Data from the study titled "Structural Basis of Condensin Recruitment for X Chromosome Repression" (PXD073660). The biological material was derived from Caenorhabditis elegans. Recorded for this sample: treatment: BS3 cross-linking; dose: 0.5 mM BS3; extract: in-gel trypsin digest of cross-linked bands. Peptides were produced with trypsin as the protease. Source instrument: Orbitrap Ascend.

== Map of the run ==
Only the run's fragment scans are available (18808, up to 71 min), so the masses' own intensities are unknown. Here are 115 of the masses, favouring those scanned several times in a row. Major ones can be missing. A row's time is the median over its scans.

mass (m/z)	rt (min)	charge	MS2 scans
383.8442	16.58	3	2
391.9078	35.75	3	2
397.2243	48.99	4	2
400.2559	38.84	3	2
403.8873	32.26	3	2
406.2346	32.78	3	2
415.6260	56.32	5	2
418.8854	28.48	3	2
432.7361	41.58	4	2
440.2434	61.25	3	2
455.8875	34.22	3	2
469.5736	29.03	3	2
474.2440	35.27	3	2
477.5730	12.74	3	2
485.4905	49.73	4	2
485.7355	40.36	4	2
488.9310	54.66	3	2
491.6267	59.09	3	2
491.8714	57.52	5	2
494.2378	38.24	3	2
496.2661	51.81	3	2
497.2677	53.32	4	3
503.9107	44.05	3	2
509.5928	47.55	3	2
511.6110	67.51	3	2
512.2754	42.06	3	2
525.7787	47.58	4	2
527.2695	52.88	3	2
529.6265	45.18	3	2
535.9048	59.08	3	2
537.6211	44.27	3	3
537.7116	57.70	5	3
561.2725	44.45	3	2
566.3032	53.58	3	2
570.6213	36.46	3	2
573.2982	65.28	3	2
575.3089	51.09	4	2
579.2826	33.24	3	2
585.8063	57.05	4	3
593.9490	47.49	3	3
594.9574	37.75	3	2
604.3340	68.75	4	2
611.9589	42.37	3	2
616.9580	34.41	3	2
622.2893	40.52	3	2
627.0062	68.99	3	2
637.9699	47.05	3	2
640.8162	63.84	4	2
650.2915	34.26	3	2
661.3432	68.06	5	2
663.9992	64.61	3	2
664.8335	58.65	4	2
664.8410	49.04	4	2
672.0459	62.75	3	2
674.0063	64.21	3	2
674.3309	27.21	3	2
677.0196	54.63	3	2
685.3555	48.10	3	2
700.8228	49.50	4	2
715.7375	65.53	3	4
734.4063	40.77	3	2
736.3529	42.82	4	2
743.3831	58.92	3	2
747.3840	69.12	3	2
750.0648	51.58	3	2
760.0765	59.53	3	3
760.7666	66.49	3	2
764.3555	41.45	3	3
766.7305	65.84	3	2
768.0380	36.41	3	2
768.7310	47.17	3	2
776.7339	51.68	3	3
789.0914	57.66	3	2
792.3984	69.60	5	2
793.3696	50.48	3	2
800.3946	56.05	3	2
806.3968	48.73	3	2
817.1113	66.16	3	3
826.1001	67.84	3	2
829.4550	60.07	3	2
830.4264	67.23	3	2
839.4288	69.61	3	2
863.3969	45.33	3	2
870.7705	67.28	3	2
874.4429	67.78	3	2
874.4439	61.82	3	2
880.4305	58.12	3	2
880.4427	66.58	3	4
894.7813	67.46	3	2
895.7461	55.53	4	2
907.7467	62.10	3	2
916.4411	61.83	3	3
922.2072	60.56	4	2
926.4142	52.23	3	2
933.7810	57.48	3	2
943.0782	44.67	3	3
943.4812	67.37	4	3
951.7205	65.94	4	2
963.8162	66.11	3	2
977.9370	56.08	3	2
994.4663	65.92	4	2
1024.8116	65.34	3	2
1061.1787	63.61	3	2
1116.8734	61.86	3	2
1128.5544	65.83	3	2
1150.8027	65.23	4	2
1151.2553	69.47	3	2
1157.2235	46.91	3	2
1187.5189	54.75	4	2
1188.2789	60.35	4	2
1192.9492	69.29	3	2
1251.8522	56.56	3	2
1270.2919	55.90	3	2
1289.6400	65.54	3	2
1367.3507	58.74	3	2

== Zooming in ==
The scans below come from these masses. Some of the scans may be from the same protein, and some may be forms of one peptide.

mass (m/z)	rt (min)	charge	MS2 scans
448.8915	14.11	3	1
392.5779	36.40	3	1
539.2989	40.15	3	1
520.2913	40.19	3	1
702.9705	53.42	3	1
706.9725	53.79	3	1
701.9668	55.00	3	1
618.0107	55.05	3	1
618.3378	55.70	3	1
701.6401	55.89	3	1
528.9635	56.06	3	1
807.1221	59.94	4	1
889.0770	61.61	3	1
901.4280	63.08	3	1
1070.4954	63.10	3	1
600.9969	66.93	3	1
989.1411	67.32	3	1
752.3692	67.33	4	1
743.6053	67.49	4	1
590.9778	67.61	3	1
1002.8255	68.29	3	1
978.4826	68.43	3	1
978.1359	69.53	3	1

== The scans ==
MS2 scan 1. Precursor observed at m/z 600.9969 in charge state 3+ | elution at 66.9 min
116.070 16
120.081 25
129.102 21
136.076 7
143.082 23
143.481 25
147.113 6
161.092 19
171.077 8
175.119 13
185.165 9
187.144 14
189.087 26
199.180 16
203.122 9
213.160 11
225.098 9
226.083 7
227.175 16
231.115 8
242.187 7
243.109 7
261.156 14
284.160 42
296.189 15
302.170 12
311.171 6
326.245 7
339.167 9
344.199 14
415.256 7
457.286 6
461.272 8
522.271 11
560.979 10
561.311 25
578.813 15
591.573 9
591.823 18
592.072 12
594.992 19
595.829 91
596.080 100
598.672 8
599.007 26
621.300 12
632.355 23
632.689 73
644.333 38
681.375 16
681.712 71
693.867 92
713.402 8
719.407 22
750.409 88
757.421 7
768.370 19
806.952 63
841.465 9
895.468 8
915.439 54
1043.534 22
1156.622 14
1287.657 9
Assignment: STIIVMLKFFC[+57.0215]SINK, 99%
From: Condensin complex subunit capg-1 (capg-1, G5EFJ4)
Fragment assignments:
693.867 y11^2
750.409 y12^2
806.952 y13^2
915.439 y7
284.160 b3-18
644.333 y10^2
189.087 b2
120.081 imm(F)
1043.534 y8
129.102 y1-18
161.092 a2
768.370 y6
594.992 precursor-18^3
227.175 int(II)
199.180 int(II-28)
578.813 y9^2
261.156 y2
1156.622 y9
344.199 int(IVM)
621.300 y5
302.170 b3
522.271 y8^2
213.160 int(IV)
1287.657 y10
203.122 int(VM-28)
185.165 int(IV-28)
171.077 b2-18
461.272 y4
231.115 int(VM)
326.245 int(IIV)
415.256 b4
242.187 int(LK)
147.113 y1
457.286 int(IIVM)

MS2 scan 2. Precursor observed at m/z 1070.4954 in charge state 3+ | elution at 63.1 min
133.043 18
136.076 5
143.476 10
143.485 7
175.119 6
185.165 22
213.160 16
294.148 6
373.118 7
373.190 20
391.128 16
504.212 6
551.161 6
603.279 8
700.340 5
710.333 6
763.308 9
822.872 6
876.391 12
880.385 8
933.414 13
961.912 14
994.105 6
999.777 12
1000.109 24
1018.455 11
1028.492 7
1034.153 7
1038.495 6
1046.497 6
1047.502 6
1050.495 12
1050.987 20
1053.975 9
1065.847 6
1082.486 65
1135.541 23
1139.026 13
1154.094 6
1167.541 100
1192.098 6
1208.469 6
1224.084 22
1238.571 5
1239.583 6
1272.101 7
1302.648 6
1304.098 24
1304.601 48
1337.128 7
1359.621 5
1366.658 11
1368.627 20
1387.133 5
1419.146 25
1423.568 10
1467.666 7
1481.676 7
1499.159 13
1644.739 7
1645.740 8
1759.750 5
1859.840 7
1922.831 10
Assignment: VLC[+57.0215]TEC[+57.0215]IGIGAIYDYDQAENTLREMM[+15.9949]K, 90%; or VLC[+57.0215]TEC[+57.0215]IGIGAIYDYDQAENTLREM[+15.9949]MK, 5%
The fragments leave the site open.
From: Condensin complex subunit capg-1 (capg-1, G5EFJ4)
Fragment assignments (first sequence):
1167.541 y9
1082.486 y18^2
1304.601 y22^2 isotope
1419.146 y24^2
1000.109 y25^3 isotope
1304.098 y22^2
1224.084 y21^2
185.165 a2
373.190 b3
1368.627 y23^2
133.043 imm(C(cam))
391.128 int(C[+57.0215]TE)
213.160 b2
961.912 y15^2
1139.026 y19^2
933.414 b8
1499.159 y25^2
876.391 b7
999.777 y25^3
1366.658 y11
1018.455 y16^2
1922.831 y15
1053.975 y17^2
763.308 b6
880.385 y14^2
603.279 b5
1645.740 y13 isotope
373.118 int(C[+57.0215]TE-18)
1272.101 y22-64^2
1481.676 y12
1028.492 b9-18
1644.739 y13
1047.502 b9 isotope
1046.497 b9
551.161 int(C[+57.0215]TEC[+57.0215])
1239.583 y10 isotope
822.872 y13^2
294.148 y2
1302.648 y11-64
710.333 y5
504.212 int(LC[+57.0215]TE)
1038.495 y8
1387.133 y24-64^2
1359.621 y23-18^2
1759.750 y14
136.076 imm(Y)
1238.571 y10

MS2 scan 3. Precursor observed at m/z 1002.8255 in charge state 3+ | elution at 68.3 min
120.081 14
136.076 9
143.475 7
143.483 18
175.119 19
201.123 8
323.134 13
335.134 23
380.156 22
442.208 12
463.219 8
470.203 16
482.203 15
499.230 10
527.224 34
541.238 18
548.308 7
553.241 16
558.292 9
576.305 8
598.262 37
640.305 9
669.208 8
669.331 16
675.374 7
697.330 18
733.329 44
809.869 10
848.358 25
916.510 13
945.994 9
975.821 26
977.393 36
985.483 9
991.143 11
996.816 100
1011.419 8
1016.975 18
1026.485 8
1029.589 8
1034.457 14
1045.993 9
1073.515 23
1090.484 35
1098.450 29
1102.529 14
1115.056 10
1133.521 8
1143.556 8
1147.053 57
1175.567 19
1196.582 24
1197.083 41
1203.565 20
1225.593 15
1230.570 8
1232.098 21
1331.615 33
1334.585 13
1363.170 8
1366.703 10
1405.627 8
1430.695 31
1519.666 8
Assignment: not identified

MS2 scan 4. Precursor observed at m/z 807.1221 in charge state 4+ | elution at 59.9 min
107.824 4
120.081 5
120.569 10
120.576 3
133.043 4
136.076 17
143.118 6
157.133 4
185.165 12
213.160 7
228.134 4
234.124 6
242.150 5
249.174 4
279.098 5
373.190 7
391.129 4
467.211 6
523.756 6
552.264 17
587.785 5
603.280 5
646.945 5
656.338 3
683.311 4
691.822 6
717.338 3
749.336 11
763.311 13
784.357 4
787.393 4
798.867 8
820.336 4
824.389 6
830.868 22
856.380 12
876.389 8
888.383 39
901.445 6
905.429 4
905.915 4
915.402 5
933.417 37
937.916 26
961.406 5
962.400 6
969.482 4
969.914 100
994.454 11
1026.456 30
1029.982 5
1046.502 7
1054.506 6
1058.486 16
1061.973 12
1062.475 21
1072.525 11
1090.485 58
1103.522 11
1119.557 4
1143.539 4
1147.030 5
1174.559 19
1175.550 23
Against scan 2, the neutral mass is about 15.99 Da heavier. Recurring here: scan 2's b2, b3, b5, b6, b7, b8 and b9. Shifted by that mass, divided by the ion's charge: scan 2's y8 to 1054.506, y13^2 to 830.868, y14^2 to 888.383, y15^2 to 969.914, y16^2 to 1026.456.
Assignment: VLC[+57.0215]TEC[+57.0215]IGIGAIYDYDQAENTLREM[+15.9949]M[+15.9949]K, 99%
From: Condensin complex subunit capg-1 (capg-1, G5EFJ4)
Fragment assignments:
969.914 y15^2
1090.485 y18^2
888.383 y14^2
933.417 b8
1026.456 y16^2
937.916 y15-64^2
830.868 y13^2
1062.475 y17^2 isotope
1174.559 b11
136.076 imm(Y)
1058.486 y18-64^2
763.311 b6
1061.973 y17^2
856.380 y14-64^2
185.165 a2
1103.522 b10
994.454 y16-64^2
749.336 y12^2
798.867 y13-64^2
876.389 b7
213.160 b2
1046.502 b9
373.190 b3
691.822 y11^2
1054.506 y8
242.150 int(IGA)
1147.030 y19^2
646.945 y15^3
915.402 b8-18
961.406 y15-17^2
1029.982 y17-64^2
279.098 int(YD)
603.280 b5
228.134 int(GIG)
391.129 int(C[+57.0215]TE)
133.043 imm(C(cam))
683.311 y11-17^2
717.338 y12-64^2

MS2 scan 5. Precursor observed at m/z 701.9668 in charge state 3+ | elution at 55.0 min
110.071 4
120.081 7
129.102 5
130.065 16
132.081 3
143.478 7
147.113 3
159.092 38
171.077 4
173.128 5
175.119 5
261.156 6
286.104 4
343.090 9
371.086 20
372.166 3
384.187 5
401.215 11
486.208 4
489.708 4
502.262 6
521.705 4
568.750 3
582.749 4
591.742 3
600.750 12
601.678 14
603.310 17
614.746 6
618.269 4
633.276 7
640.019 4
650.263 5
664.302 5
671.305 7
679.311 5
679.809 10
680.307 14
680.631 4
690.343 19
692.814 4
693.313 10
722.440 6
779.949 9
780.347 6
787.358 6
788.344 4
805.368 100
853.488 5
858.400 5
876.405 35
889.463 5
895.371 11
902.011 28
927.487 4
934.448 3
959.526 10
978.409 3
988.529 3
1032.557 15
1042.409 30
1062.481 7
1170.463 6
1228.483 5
Assignment: SFHNFFDM[+15.9949]WAN[+0.9840]STTPER, 99%
From: Condensin complex subunit capg-1 (capg-1, G5EFJ4)
Fragment assignments:
805.368 y7
159.092 imm(W)
876.405 y8
1042.409 b8
690.343 y6
603.310 y5
895.371 b7
401.215 y3
1062.481 y9
633.276 b5
120.081 imm(F)
502.262 y4
614.746 b9^2
780.347 b6
787.358 y7-18
384.187 y3-17
1228.483 b9
175.119 y1
858.400 y8-18
650.263 b10^2
788.344 y7-17
680.631 precursor-64^3
521.705 b8^2
110.071 imm(H)
486.208 b4
372.166 b3
978.409 b8-64

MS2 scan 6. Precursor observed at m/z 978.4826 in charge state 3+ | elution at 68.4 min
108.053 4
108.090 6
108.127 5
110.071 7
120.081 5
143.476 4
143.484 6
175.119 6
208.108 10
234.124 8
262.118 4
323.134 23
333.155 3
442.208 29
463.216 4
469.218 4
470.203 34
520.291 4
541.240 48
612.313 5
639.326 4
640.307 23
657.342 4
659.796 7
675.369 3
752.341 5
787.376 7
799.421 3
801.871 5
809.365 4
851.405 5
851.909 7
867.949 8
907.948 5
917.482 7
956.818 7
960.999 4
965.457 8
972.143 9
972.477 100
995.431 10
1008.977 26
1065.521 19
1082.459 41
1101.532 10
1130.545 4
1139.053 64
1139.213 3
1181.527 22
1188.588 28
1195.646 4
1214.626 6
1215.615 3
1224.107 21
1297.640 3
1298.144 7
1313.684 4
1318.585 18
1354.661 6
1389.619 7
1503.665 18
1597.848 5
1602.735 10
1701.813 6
Assignment: QPNFAVFLSDIVVNAHVSGEC[+57.0215]ETMLR, 99%
From: Condensin complex subunit capg-1 (capg-1, G5EFJ4)
Fragment assignments:
972.477 precursor-18^3
1139.053 y20^2
541.240 b5-17
1082.459 y9
470.203 b4-17
1188.588 y21^2
1008.977 y18^2
323.134 b3-17
640.307 b6-17
1181.527 y10
1224.107 y22^2
1065.521 y19^2
1503.665 y13
1318.585 y11
1101.532 b10-18
995.431 y8
1602.735 y14
208.108 b2-18
867.949 b16-18^2
965.457 y17^2
234.124 int(NF-28)
110.071 imm(H)
659.796 y11^2
851.909 y15^2 isotope
787.376 b7-17
917.482 b8
1298.144 y23^2 isotope
1389.619 y12
1214.626 b11-18
175.119 y1
1701.813 y15
1354.661 y24^2
851.405 y15^2
801.871 y14^2
1597.848 b15-18
907.948 y16^2
752.341 y13^2
120.081 imm(F)
262.118 int(NF)
639.326 b6-18
463.216 int(FLSD)
1130.545 y20-17^2
809.365 y6
520.291 y4
1313.684 b12-18
469.218 b4-18
960.999 b18-18^2
333.155 int(NFA)
1297.640 y23^2
1215.615 b11-17

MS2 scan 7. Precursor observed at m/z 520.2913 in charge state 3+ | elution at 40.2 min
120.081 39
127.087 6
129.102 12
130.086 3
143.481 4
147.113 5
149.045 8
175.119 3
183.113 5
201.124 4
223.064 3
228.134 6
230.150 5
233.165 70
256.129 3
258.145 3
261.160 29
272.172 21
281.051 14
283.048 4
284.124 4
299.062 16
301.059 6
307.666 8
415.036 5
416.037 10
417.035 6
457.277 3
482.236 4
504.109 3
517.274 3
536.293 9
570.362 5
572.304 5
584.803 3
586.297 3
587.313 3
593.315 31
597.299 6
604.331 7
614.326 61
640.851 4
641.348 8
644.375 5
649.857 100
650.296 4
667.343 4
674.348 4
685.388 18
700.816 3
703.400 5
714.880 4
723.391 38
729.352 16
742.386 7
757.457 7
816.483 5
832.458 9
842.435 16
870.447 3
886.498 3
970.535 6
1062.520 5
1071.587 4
Assignment: LFLNTKIDPNQQK, 99%
From: Condensin complex subunit capg-1 (capg-1, G5EFJ4)
Fragment assignments:
649.857 y11^2
233.165 a2
614.326 y5
120.081 imm(F)
723.391 y12^2
593.315 y10^2
261.160 b2
729.352 y6
842.435 y7
129.102 y1-18
536.293 y9^2
307.666 y5^2
641.348 y11-17^2
970.535 y8
597.299 y5-17
228.134 int(LN)
147.113 y1
230.150 int(TK)
572.304 b5-17
1071.587 y9
640.851 y11-18^2
714.880 y12-17^2
584.803 y10-17^2
517.274 y4
258.145 y2-17
457.277 int(LNTK)
130.086 y1-17

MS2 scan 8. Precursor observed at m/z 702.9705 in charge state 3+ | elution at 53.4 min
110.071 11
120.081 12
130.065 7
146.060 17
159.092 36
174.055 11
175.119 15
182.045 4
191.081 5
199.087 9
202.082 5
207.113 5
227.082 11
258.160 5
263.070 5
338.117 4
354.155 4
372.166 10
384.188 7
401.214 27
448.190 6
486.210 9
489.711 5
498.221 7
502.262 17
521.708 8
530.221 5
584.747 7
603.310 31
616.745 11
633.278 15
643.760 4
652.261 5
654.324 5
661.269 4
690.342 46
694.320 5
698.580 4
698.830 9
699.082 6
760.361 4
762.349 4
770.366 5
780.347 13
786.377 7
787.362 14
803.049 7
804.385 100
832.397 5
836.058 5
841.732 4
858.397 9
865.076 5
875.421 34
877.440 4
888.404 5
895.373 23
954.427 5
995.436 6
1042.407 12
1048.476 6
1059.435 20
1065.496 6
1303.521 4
Compared with scan 5, this peptide measures about 3.01 Da heavier. Recurring here: that scan's b7, b8, b8^2, y1, y3, y4, y5 and y6. Shifted by that mass: scan 5's y9 to 1065.496.
Assignment: SFHNFFDM[+15.9949]W[+3.9949]ANSTTPER, 90%
From: Condensin complex subunit capg-1 (capg-1, G5EFJ4)
Fragment assignments:
804.385 y7
690.342 y6
159.092 imm(W)
875.421 y8
603.310 y5
401.214 y3
895.373 b7
502.262 y4
175.119 y1
633.278 b5
787.362 y7-17
780.347 b6
1042.407 b8
120.081 imm(F)
616.745 b9^2
110.071 imm(H)
372.166 b3
486.210 b4
858.397 y8-17
521.708 b8^2
384.188 y3-17
786.377 y7-18
1048.476 y9-17
1065.496 y9
448.190 b7^2
263.070 int(DM[+15.9949])
202.082 int(NS)
652.261 b10^2
207.113 a2
338.117 int(M[+15.9949]W[+3.9949])
354.155 b3-18
1303.521 b10

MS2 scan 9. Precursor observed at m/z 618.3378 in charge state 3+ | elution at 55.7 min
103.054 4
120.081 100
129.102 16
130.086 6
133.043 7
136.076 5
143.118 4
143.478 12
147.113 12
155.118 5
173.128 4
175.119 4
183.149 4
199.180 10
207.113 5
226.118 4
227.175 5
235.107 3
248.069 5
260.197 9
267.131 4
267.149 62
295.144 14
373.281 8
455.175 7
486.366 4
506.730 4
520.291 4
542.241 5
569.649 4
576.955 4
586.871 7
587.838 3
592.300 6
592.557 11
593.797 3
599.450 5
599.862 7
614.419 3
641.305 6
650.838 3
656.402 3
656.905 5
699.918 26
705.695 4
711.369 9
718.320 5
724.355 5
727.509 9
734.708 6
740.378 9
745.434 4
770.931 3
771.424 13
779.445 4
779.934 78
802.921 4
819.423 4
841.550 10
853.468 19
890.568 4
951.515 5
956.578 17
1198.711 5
Assignment: FFC[+57.0215]SINKN[+0.9840]NQLLLIK, 95%
From: Condensin complex subunit capg-1 (capg-1, G5EFJ4)
Fragment assignments:
120.081 imm(F)
779.934 y13^2
267.149 a2
699.918 y12^2
853.468 y14^2
956.578 y8
129.102 y1-18
295.144 b2
771.424 y13-17^2
147.113 y1
841.550 y7
199.180 int(LL-28)
727.509 y6
260.197 y2
373.281 y3
599.862 y10^2
133.043 imm(C(cam))
455.175 b3
130.086 y1-17
227.175 int(LL)
1198.711 y10
599.450 y5
248.069 int(C[+57.0215]S)
520.291 y13^3
506.730 b8^2
486.366 y4
770.931 y13-18^2
656.402 y11^2

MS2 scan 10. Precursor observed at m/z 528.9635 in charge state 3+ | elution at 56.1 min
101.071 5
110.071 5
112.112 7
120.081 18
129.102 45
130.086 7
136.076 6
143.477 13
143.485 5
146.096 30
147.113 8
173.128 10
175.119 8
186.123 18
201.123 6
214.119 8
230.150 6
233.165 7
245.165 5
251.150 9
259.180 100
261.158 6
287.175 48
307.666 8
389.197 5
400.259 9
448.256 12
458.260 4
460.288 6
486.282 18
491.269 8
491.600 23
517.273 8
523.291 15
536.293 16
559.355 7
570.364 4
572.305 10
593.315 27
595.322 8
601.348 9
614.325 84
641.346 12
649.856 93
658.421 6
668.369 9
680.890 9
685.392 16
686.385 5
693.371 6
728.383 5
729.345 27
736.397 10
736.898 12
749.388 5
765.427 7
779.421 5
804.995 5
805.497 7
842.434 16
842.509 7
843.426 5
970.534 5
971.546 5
Assignment: [+26.0157]-LFLNTKIDPNQQK, 40%
From: Condensin complex subunit capg-1 (capg-1, G5EFJ4), if the peptide is right
Fragment assignments:
259.180 a2
649.856 y11^2
614.325 y5
287.175 b2
129.102 y1-18
593.315 y10^2
729.345 y6
120.081 imm(F)
486.282 b8^2
536.293 y9^2
842.434 y7
523.291 precursor-17^3
641.346 y11-17^2
400.259 b3
147.113 y1
517.273 y4
307.666 y5^2
130.086 y1-17
233.165 int(FL-28)
112.112 a1
230.150 int(TK)
261.158 int(FL)
971.546 y8 isotope
101.071 imm(Q)
970.534 y8
458.260 int(TKID)

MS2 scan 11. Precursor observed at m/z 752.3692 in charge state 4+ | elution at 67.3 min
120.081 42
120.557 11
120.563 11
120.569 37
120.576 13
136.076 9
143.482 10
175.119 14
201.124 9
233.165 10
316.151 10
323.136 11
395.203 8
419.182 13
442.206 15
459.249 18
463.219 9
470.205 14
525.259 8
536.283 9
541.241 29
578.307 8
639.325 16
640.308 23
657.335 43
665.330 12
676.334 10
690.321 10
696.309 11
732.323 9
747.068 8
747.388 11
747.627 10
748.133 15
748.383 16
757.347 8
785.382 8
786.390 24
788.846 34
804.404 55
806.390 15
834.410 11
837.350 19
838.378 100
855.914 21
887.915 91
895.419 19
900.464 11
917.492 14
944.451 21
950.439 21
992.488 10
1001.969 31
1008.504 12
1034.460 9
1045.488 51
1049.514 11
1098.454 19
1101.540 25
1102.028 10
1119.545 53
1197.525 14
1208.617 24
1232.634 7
Relative to scan 6, this peptide measures about 73.02 Da heavier. Recurring here: that scan's b8 and y1. Shifted by that mass, divided by the ion's charge: that scan's y11^2 to 696.309, y13^2 to 788.846, y14^2 to 838.378, y15^2 to 887.915, y16^2 to 944.451.
Assignment: QPNFAVFLSDIVVNAH[+57.0215]VSGEC[+57.0215]ETM[+15.9949]LR, 90%
From: Condensin complex subunit capg-1 (capg-1, G5EFJ4)
Fragment assignments:
838.378 y14^2
887.915 y15^2
804.404 b7
1119.545 b10
1045.488 y18^2
657.335 b6
120.081 imm(F)
788.846 y13^2
1001.969 y17^2
541.241 b5-17
1101.540 b10-18
786.390 b7-18
640.308 b6-17
944.451 y16^2
855.914 y15-64^2
1098.454 y9
639.325 b6-18
470.205 b4-17
175.119 y1
917.492 b8
1197.525 y10
665.330 y5
900.464 b8-17
323.136 b3-17
696.309 y11^2
316.151 int(LSD)
1102.028 y19^2
201.124 int(LS)
463.219 int(FLSD)
1034.460 y9-64
536.283 y4
1232.634 b11

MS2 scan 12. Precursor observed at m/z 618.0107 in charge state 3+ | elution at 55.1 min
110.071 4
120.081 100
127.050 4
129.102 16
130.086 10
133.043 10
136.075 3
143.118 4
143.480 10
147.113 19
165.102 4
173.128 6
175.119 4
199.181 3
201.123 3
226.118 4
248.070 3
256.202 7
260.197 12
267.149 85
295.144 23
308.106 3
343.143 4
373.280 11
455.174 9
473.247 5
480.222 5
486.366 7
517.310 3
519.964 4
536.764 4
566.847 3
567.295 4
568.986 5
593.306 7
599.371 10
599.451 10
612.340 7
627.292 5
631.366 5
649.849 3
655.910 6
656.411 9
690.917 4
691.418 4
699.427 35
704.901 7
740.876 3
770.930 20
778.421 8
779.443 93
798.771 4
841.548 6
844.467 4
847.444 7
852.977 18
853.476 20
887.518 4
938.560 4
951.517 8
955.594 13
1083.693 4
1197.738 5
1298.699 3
Relative to scan 9, the neutral mass is about 0.98 Da lighter. The peaks in common include that scan's b2, b3, y1, y2, y3, y4, y5 and y7. Shifted by that mass, divided by the ion's charge: scan 9's y8 to 955.594, y10 to 1197.738, y10^2 to 599.371, y11^2 to 655.910, y12^2 to 699.427.
Assignment: FFC[+57.0215]SINKNNQLLLIK, 99%
From: Condensin complex subunit capg-1 (capg-1, G5EFJ4)
Fragment assignments:
120.081 imm(F)
779.443 y13^2
267.149 a2
699.427 y12^2
295.144 b2
853.476 y14^2 isotope
770.930 y13-17^2
147.113 y1
852.977 y14^2
129.102 y1-18
955.594 y8
260.197 y2
373.280 y3
133.043 imm(C(cam))
130.086 y1-17
599.451 y5
599.371 y10^2
656.411 y11^2 isotope
455.174 b3
486.366 y4
612.340 precursor-17^3
655.910 y11^2
173.128 int(SI-28)
841.548 y7
627.292 b10^2
568.986 y14^3
1197.738 y10
519.964 y13^3
1083.693 y9
691.418 y12-17^2 isotope
938.560 y8-17
690.917 y12-17^2
248.070 int(C[+57.0215]S)
308.106 int(FC[+57.0215])
201.123 int(SI)

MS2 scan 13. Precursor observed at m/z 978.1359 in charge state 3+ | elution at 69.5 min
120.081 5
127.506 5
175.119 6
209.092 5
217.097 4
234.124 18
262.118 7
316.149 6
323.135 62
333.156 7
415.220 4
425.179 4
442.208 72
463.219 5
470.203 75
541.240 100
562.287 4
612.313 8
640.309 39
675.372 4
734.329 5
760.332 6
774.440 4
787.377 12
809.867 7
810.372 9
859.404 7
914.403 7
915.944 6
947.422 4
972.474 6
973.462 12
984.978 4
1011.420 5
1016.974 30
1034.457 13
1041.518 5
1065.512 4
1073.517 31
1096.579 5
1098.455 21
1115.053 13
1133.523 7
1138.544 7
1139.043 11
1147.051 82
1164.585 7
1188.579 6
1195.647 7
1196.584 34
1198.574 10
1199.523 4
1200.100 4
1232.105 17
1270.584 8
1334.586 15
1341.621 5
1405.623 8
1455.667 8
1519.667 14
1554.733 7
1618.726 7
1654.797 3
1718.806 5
Assignment: [-17.0265]-QPNFAVFLSDIVVNAHVSGEC[+57.0215]ETM[+15.9949]LR, 99%
From: Condensin complex subunit capg-1 (capg-1, G5EFJ4)
Fragment assignments:
541.240 b5
1147.051 y20^2
470.203 b4
442.208 a4
323.135 b3
640.309 b6
1196.584 y21^2
1073.517 y19^2
1016.974 y18^2
1098.455 y9
234.124 int(NF-28)
1232.105 y22^2
1334.586 y11
1519.667 y13
1115.053 y20-64^2
1034.457 y9-64
973.462 y17^2
787.377 b7
1139.043 y20-17^2 isotope
1198.574 b11-17
810.372 y14^2 isotope
1270.584 y11-64
1455.667 y13-64
612.313 a6
1405.623 y12
1133.523 y10-64
1618.726 y14
1138.544 y20-17^2
809.867 y14^2
1554.733 y14-64
1164.585 y21-64^2
859.404 y15^2
333.156 int(NFA)
262.118 int(NF)
915.944 y16^2
760.332 y13^2
316.149 int(LSD)
175.119 y1
120.081 imm(F)
463.219 int(FLSD)
1041.518 y19-64^2
1341.621 y12-64
1011.420 y8
209.092 b2
984.978 y18-64^2
947.422 y8-64
1200.100 y22-64^2
415.220 int(SDIV)

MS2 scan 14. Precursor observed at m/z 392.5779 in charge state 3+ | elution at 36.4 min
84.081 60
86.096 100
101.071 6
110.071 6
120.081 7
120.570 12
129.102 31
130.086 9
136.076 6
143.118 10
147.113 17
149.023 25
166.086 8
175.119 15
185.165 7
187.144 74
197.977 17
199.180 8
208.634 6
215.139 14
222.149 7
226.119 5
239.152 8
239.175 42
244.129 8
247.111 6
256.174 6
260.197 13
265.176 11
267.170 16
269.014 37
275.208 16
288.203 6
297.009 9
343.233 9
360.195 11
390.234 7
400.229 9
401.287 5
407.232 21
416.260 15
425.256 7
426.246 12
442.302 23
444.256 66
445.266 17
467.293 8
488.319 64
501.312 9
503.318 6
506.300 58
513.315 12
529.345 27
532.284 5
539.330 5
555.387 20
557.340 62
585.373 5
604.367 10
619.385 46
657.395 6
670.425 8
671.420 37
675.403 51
Assignment: VRSTIIVM[+15.9949]LK, 99%
From: Condensin complex subunit capg-1 (capg-1, G5EFJ4)
Fragment assignments:
86.096 imm(L/I)
444.256 b4
557.340 b5
84.081 imm(K-17)
506.300 y4
619.385 y5
129.102 y1-18
529.345 a5
442.302 y4-64
407.232 y3
555.387 y5-64
147.113 y1
416.260 a4
260.197 y2
426.246 b4-18
360.195 int(IVM[+15.9949])
130.086 y1-17
343.233 y3-64
670.425 b6
239.152 b2-17
120.081 b2-17^2
256.174 b2
539.330 b5-18

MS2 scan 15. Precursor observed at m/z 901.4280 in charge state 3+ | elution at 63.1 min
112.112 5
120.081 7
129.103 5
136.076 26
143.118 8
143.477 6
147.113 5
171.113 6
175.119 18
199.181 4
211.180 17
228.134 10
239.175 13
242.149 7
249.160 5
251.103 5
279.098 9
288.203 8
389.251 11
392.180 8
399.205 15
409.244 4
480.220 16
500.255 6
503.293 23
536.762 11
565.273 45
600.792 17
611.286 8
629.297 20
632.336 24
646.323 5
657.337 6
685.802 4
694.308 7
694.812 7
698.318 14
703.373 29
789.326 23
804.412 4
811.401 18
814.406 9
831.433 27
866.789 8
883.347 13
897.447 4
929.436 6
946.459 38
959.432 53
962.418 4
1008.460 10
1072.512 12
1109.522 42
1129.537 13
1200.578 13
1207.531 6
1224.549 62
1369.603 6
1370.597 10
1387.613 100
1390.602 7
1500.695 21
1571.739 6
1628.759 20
Assignment: [+28.0313]-VLC[+57.0215]TEC[+57.0215]IGIGAIYDYDQAENTLR, 90%
From: Condensin complex subunit capg-1 (capg-1, G5EFJ4)
Fragment assignments:
1387.613 y11
1224.549 y10
1109.522 y9
946.459 y8
703.373 y6
831.433 y7
136.076 imm(Y)
632.336 y5
503.293 y4
1500.695 y12
1628.759 y14
175.119 y1
389.251 y3
1370.597 y11-17
228.134 int(GIG)
814.406 y7-17
279.098 int(YD)
288.203 y2
392.180 int(IYD)
143.118 int(IG-28)
694.812 y11^2 isotope
242.149 int(IGA)
694.308 y11^2
1207.531 y10-17
929.436 y8-17
171.113 int(IG)
1571.739 y13
1369.603 y11-18
251.103 int(YD-28)
685.802 y11-17^2

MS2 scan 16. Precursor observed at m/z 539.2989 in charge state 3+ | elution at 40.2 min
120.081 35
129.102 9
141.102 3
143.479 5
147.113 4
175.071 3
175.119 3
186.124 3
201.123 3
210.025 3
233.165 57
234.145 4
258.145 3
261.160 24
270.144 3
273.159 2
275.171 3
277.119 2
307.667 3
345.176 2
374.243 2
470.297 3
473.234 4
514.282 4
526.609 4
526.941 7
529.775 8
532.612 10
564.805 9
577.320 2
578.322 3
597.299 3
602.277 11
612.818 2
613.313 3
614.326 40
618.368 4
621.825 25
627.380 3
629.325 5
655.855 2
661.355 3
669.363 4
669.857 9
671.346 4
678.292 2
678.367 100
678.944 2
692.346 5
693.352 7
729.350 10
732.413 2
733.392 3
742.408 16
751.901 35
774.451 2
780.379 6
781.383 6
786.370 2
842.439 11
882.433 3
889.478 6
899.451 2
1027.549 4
Relative to scan 7, the neutral mass is about 57.02 Da heavier. The peaks in common include that scan's b2, y1, y5, y5^2, y6 and y7. Shifted by that mass, divided by the ion's charge: scan 7's y8 to 1027.549, y9^2 to 564.805, y10^2 to 621.825, y11^2 to 678.367, y12^2 to 751.901.
Assignment: LFLNTK[+57.0215]IDPNQQK, 75%
From: Condensin complex subunit capg-1 (capg-1, G5EFJ4), if the peptide is right
Fragment assignments:
678.367 y11^2
233.165 a2
614.326 y5
120.081 imm(F)
751.901 y12^2
621.825 y10^2
261.160 b2
842.439 y7
729.350 y6
564.805 y9^2
129.102 y1-18
669.857 y11-17^2
514.282 y8^2
1027.549 y8
147.113 y1
669.363 y11-18^2
613.313 y10-17^2
275.171 y2
258.145 y2-17
597.299 y5-17
307.667 y5^2
612.818 y10-18^2
774.451 b6
374.243 b3

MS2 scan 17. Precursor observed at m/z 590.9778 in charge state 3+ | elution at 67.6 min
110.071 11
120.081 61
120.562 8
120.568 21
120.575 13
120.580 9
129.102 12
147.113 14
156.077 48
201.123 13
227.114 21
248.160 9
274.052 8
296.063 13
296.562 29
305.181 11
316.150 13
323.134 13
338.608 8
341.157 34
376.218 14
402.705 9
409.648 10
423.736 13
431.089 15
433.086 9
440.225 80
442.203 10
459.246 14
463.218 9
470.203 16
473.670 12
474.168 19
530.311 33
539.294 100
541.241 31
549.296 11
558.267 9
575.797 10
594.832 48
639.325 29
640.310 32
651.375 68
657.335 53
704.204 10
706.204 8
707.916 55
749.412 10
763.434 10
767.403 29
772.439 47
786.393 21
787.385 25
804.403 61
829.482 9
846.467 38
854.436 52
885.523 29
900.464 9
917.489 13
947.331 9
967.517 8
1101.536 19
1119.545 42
Compared with scan 6, the neutral mass is about 1162.51 Da lighter. The peaks in common include that scan's b8. Shifted by that mass: scan 6's y11 to 156.077 (y1 here), y13 to 341.157 (y3 here), y14 to 440.225 (y4 here), y15 to 539.294 (y5 here).
Assignment: QPNFAVFLSDIVVNAH, 99%
From: Condensin complex subunit capg-1 (capg-1, G5EFJ4)
Fragment assignments:
539.294 y5
440.225 y4
804.403 b7
120.081 imm(F)
657.335 b6
854.436 y8
156.077 y1
1119.545 b10
341.157 y3
640.310 b6-17
541.241 b5-17
767.403 y7
639.325 b6-18
227.114 y2
786.393 b7-18
1101.536 b10-18
470.203 b4-17
323.134 b3-17
917.489 b8
316.150 int(LSD)
201.123 int(LS)
110.071 imm(H)
463.218 int(FLSD)
558.267 b5
900.464 b8-17
967.517 y9

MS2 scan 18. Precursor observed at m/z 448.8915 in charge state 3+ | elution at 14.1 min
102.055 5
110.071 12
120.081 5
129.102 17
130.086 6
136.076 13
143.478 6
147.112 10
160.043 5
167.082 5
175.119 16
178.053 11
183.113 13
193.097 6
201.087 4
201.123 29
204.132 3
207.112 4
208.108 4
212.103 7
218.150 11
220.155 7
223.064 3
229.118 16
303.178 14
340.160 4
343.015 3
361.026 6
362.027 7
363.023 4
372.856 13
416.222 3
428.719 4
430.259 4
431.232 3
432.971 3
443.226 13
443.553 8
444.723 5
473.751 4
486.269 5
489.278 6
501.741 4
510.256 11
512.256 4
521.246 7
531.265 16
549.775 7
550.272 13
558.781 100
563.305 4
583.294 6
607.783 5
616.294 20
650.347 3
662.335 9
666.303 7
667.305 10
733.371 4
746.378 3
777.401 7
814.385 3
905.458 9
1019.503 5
Assignment: IDPNQQKW[+31.9898]QR, 90%
From: Condensin complex subunit capg-1 (capg-1, G5EFJ4)
Fragment assignments:
558.781 y8^2
201.123 a2
616.294 y9^2
229.118 b2
175.119 y1
303.178 y2
372.856 y8^3
510.256 y7^2
905.458 y6
521.246 y3
212.103 int(PN)
777.401 y5
607.783 y9-17^2
444.723 y6-17^2
1019.503 y7
340.160 int(PNQ)
501.741 y7-17^2
814.385 int(PNQQKW[+31.9898])

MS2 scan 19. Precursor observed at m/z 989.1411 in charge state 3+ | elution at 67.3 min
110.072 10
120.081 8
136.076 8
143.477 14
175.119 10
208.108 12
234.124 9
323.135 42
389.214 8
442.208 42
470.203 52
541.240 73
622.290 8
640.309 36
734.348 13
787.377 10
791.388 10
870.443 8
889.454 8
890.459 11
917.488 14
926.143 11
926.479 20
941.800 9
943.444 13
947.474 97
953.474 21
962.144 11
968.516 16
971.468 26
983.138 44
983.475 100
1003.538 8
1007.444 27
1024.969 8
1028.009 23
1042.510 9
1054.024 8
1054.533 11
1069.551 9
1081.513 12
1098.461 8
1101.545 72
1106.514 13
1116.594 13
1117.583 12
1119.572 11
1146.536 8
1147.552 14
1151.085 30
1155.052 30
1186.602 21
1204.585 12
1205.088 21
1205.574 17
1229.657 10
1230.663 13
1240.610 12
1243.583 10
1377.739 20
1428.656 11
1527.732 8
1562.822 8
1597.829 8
Assignment: QPNFAVFLSDIVVNAHVSGEC[+57.0215]ETM[+31.9898]LR, 35%
From: Condensin complex subunit capg-1 (capg-1, G5EFJ4), if the peptide is right
Fragment assignments:
983.475 precursor-17^3
541.240 b5-17
1101.545 b10-18
470.203 b4-17
983.138 precursor-18^3
323.135 b3-17
640.309 b6-17
1155.052 y20^2
1205.088 y21^2 isotope
917.488 b8
1081.513 y19^2
208.108 b2-18
1204.585 y21^2
1054.533 b20-17^2
175.119 y1
110.072 imm(H)
787.377 b7-17
1146.536 y20-17^2
120.081 imm(F)
1024.969 y18^2
1054.024 b20-18^2
1597.829 b15-18

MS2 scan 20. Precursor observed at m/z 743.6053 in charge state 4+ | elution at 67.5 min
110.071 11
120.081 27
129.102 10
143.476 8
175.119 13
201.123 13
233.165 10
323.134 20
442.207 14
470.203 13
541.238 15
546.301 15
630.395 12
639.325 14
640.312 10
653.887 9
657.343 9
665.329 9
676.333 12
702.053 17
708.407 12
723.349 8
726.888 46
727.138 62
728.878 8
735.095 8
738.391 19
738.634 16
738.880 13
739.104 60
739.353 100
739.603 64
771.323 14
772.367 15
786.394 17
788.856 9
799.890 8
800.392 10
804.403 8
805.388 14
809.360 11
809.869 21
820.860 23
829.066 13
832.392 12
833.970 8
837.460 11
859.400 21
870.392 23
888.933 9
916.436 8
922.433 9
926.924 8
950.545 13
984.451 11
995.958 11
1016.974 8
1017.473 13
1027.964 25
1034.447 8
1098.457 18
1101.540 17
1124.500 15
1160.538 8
Assignment: unknown

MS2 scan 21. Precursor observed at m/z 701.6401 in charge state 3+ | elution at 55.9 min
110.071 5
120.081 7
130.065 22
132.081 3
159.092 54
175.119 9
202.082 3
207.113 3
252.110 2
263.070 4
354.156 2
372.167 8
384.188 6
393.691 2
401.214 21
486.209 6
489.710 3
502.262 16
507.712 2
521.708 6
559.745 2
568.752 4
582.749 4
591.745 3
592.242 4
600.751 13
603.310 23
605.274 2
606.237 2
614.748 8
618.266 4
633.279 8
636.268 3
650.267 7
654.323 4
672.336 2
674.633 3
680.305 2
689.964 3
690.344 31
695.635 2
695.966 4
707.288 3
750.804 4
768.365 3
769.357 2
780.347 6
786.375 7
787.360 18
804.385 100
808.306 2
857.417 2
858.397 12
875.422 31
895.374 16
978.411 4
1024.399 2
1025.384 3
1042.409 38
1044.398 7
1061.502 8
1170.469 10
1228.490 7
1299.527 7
Against scan 5, the neutral mass is about 0.98 Da lighter. Shared peaks include scan 5's b9, b9^2, b10^2, y1, y3, y4, y5 and y6. Moved by the same mass: that scan's y7 to 804.385, y8 to 875.422, y9 to 1061.502.
Assignment: SFHNFFDM[+15.9949]WANSTTPER, 99%
From: Condensin complex subunit capg-1 (capg-1, G5EFJ4)
Fragment assignments:
804.385 y7
159.092 imm(W)
1042.409 b8
690.344 y6
875.422 y8
603.310 y5
401.214 y3
787.360 y7-17
502.262 y4
895.374 b7
858.397 y8-17
175.119 y1
633.279 b5
1061.502 y9
614.748 b9^2
372.167 b3
650.267 b10^2
786.375 y7-18
120.081 imm(F)
1299.527 b10
1228.490 b9
780.347 b6
521.708 b8^2
384.188 y3-17
486.209 b4
110.071 imm(H)
978.411 b8-64
263.070 int(DM[+15.9949])
695.966 precursor-17^3
750.804 b12^2
207.113 a2
202.082 int(NS)
1025.384 b8-17
707.288 b11^2
857.417 y8-18
354.156 b3-18
680.305 precursor-64^3
252.110 int(HN)
606.237 b9-17^2
1024.399 b8-18
695.635 precursor-18^3
672.336 y6-18
393.691 y7-18^2

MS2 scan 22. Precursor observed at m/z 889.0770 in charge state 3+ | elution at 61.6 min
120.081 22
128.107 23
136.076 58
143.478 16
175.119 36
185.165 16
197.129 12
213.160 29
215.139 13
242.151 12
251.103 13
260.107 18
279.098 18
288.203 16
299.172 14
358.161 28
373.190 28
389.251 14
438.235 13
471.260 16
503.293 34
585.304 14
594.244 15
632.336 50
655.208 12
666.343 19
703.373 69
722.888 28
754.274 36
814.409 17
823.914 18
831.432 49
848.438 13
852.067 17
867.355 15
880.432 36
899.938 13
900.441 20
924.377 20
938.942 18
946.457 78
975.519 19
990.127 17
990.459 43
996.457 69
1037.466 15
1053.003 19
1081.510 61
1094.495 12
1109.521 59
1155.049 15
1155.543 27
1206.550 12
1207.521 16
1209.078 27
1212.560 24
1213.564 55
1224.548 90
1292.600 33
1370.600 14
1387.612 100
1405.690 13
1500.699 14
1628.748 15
Compared with scan 15, this peptide measures about 37.05 Da lighter. The peaks in common include scan 15's y6, y7, y8, y9, y10, y11, y12 and y14.
Assignment: VLC[+47.9847]TEC[+57.0215]IGIGAIYDYDQAENTLR, 85%
From: Condensin complex subunit capg-1 (capg-1, G5EFJ4)
Fragment assignments:
1387.612 y11
1224.548 y10
946.457 y8
703.373 y6
1109.521 y9
136.076 imm(Y)
632.336 y5
831.432 y7
175.119 y1
754.274 b6
503.293 y4
213.160 b2
924.377 b8
900.441 y16^2 isotope
279.098 int(YD)
814.409 y7-17
185.165 a2
288.203 y2
1207.521 y10-17
1037.466 b9
1628.748 y14
867.355 b7
594.244 b5
1500.699 y12
299.172 int(GIGA)
389.251 y3
899.938 y16^2
251.103 int(YD-28)
215.139 int(TL)
242.151 int(IGA)
1094.495 b10
197.129 int(TL-18)

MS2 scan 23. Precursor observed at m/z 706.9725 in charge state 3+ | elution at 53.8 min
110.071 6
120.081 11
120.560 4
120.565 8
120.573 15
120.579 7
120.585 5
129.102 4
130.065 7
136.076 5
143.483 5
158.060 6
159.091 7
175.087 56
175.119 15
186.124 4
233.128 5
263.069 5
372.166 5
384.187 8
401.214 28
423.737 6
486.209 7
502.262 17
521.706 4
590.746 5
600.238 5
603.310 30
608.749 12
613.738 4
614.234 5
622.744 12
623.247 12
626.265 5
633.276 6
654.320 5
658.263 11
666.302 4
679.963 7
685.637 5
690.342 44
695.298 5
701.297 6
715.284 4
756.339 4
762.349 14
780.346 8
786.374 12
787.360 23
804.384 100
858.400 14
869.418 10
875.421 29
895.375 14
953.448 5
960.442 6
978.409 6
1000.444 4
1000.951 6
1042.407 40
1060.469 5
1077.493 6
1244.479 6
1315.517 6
Relative to scan 21, this peptide measures about 16.00 Da heavier. Recurring here: that scan's b8^2, y1, y3, y4, y5, y6, y7 and y8. Shifted by that mass, divided by the ion's charge: scan 21's b9 to 1244.479, b9^2 to 622.744, b10 to 1315.517, b10^2 to 658.263, b11^2 to 715.284.
Assignment: SFHNFFDM[+15.9949]W[+15.9949]ANSTTPER, 90%
From: Condensin complex subunit capg-1 (capg-1, G5EFJ4)
Fragment assignments:
804.384 y7
690.342 y6
1042.407 b8
603.310 y5
875.421 y8
401.214 y3
787.360 y7-17
502.262 y4
175.119 y1
895.375 b7
858.400 y8-17
623.247 b9^2 isotope
622.744 b9^2
786.374 y7-18
658.263 b10^2
120.081 imm(F)
780.346 b6
384.187 y3-17
486.209 b4
159.091 imm(W)
978.409 b8-64
1077.493 y9
701.297 precursor-17^3
1315.517 b10
110.071 imm(H)
633.276 b5
1244.479 b9
614.234 b9-17^2
372.166 b3
263.069 int(DM[+15.9949])
1060.469 y9-17
685.637 precursor-64^3
521.706 b8^2
613.738 b9-18^2
715.284 b11^2

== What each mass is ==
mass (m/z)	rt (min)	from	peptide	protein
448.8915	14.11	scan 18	IDPNQQKW[+31.9898]QR	capg-1
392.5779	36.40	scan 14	VRSTIIVM[+15.9949]LK	capg-1
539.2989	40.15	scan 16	LFLNTK[+57.0215]IDPNQQK (uncertain)	capg-1, if the peptide is right
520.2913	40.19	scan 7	LFLNTKIDPNQQK	capg-1
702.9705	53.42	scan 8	SFHNFFDM[+15.9949]W[+3.9949]ANSTTPER	capg-1
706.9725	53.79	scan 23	SFHNFFDM[+15.9949]W[+15.9949]ANSTTPER	capg-1
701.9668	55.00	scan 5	SFHNFFDM[+15.9949]WAN[+0.9840]STTPER	capg-1
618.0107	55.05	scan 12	FFC[+57.0215]SINKNNQLLLIK	capg-1
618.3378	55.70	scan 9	FFC[+57.0215]SINKN[+0.9840]NQLLLIK	capg-1
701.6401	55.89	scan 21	SFHNFFDM[+15.9949]WANSTTPER	capg-1
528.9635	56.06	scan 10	[+26.0157]-LFLNTKIDPNQQK (only a guess)	capg-1, if the peptide is right
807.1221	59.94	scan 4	VLC[+57.0215]TEC[+57.0215]IGIGAIYDYDQAENTLREM[+15.9949]M[+15.9949]K	capg-1
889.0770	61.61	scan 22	VLC[+47.9847]TEC[+57.0215]IGIGAIYDYDQAENTLR	capg-1
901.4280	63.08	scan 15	[+28.0313]-VLC[+57.0215]TEC[+57.0215]IGIGAIYDYDQAENTLR	capg-1
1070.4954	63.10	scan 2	VLC[+57.0215]TEC[+57.0215]IGIGAIYDYDQAENTLREMM[+15.9949]K (site uncertain)	capg-1
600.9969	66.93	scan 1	STIIVMLKFFC[+57.0215]SINK	capg-1
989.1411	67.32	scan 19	QPNFAVFLSDIVVNAHVSGEC[+57.0215]ETM[+31.9898]LR (only a guess)	capg-1, if the peptide is right
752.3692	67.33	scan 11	QPNFAVFLSDIVVNAH[+57.0215]VSGEC[+57.0215]ETM[+15.9949]LR	capg-1
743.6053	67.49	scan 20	not assigned	-
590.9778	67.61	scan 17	QPNFAVFLSDIVVNAH	capg-1
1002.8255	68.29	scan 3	not assigned	-
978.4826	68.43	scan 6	QPNFAVFLSDIVVNAHVSGEC[+57.0215]ETMLR	capg-1
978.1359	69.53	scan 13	[-17.0265]-QPNFAVFLSDIVVNAHVSGEC[+57.0215]ETM[+15.9949]LR	capg-1

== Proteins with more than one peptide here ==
- Scans 1, 2, 4, 5, 6, 7, 8, 9, 11, 12, 13, 14, 15, 17, 18, 21, 22 and 23: 10 peptides of Condensin complex subunit capg-1 (capg-1, G5EFJ4). These scans cover residues 735-761, 799-824, 832-847 and 868-909 of its 1153 residues. Scans 10, 16 and 19 may belong here too.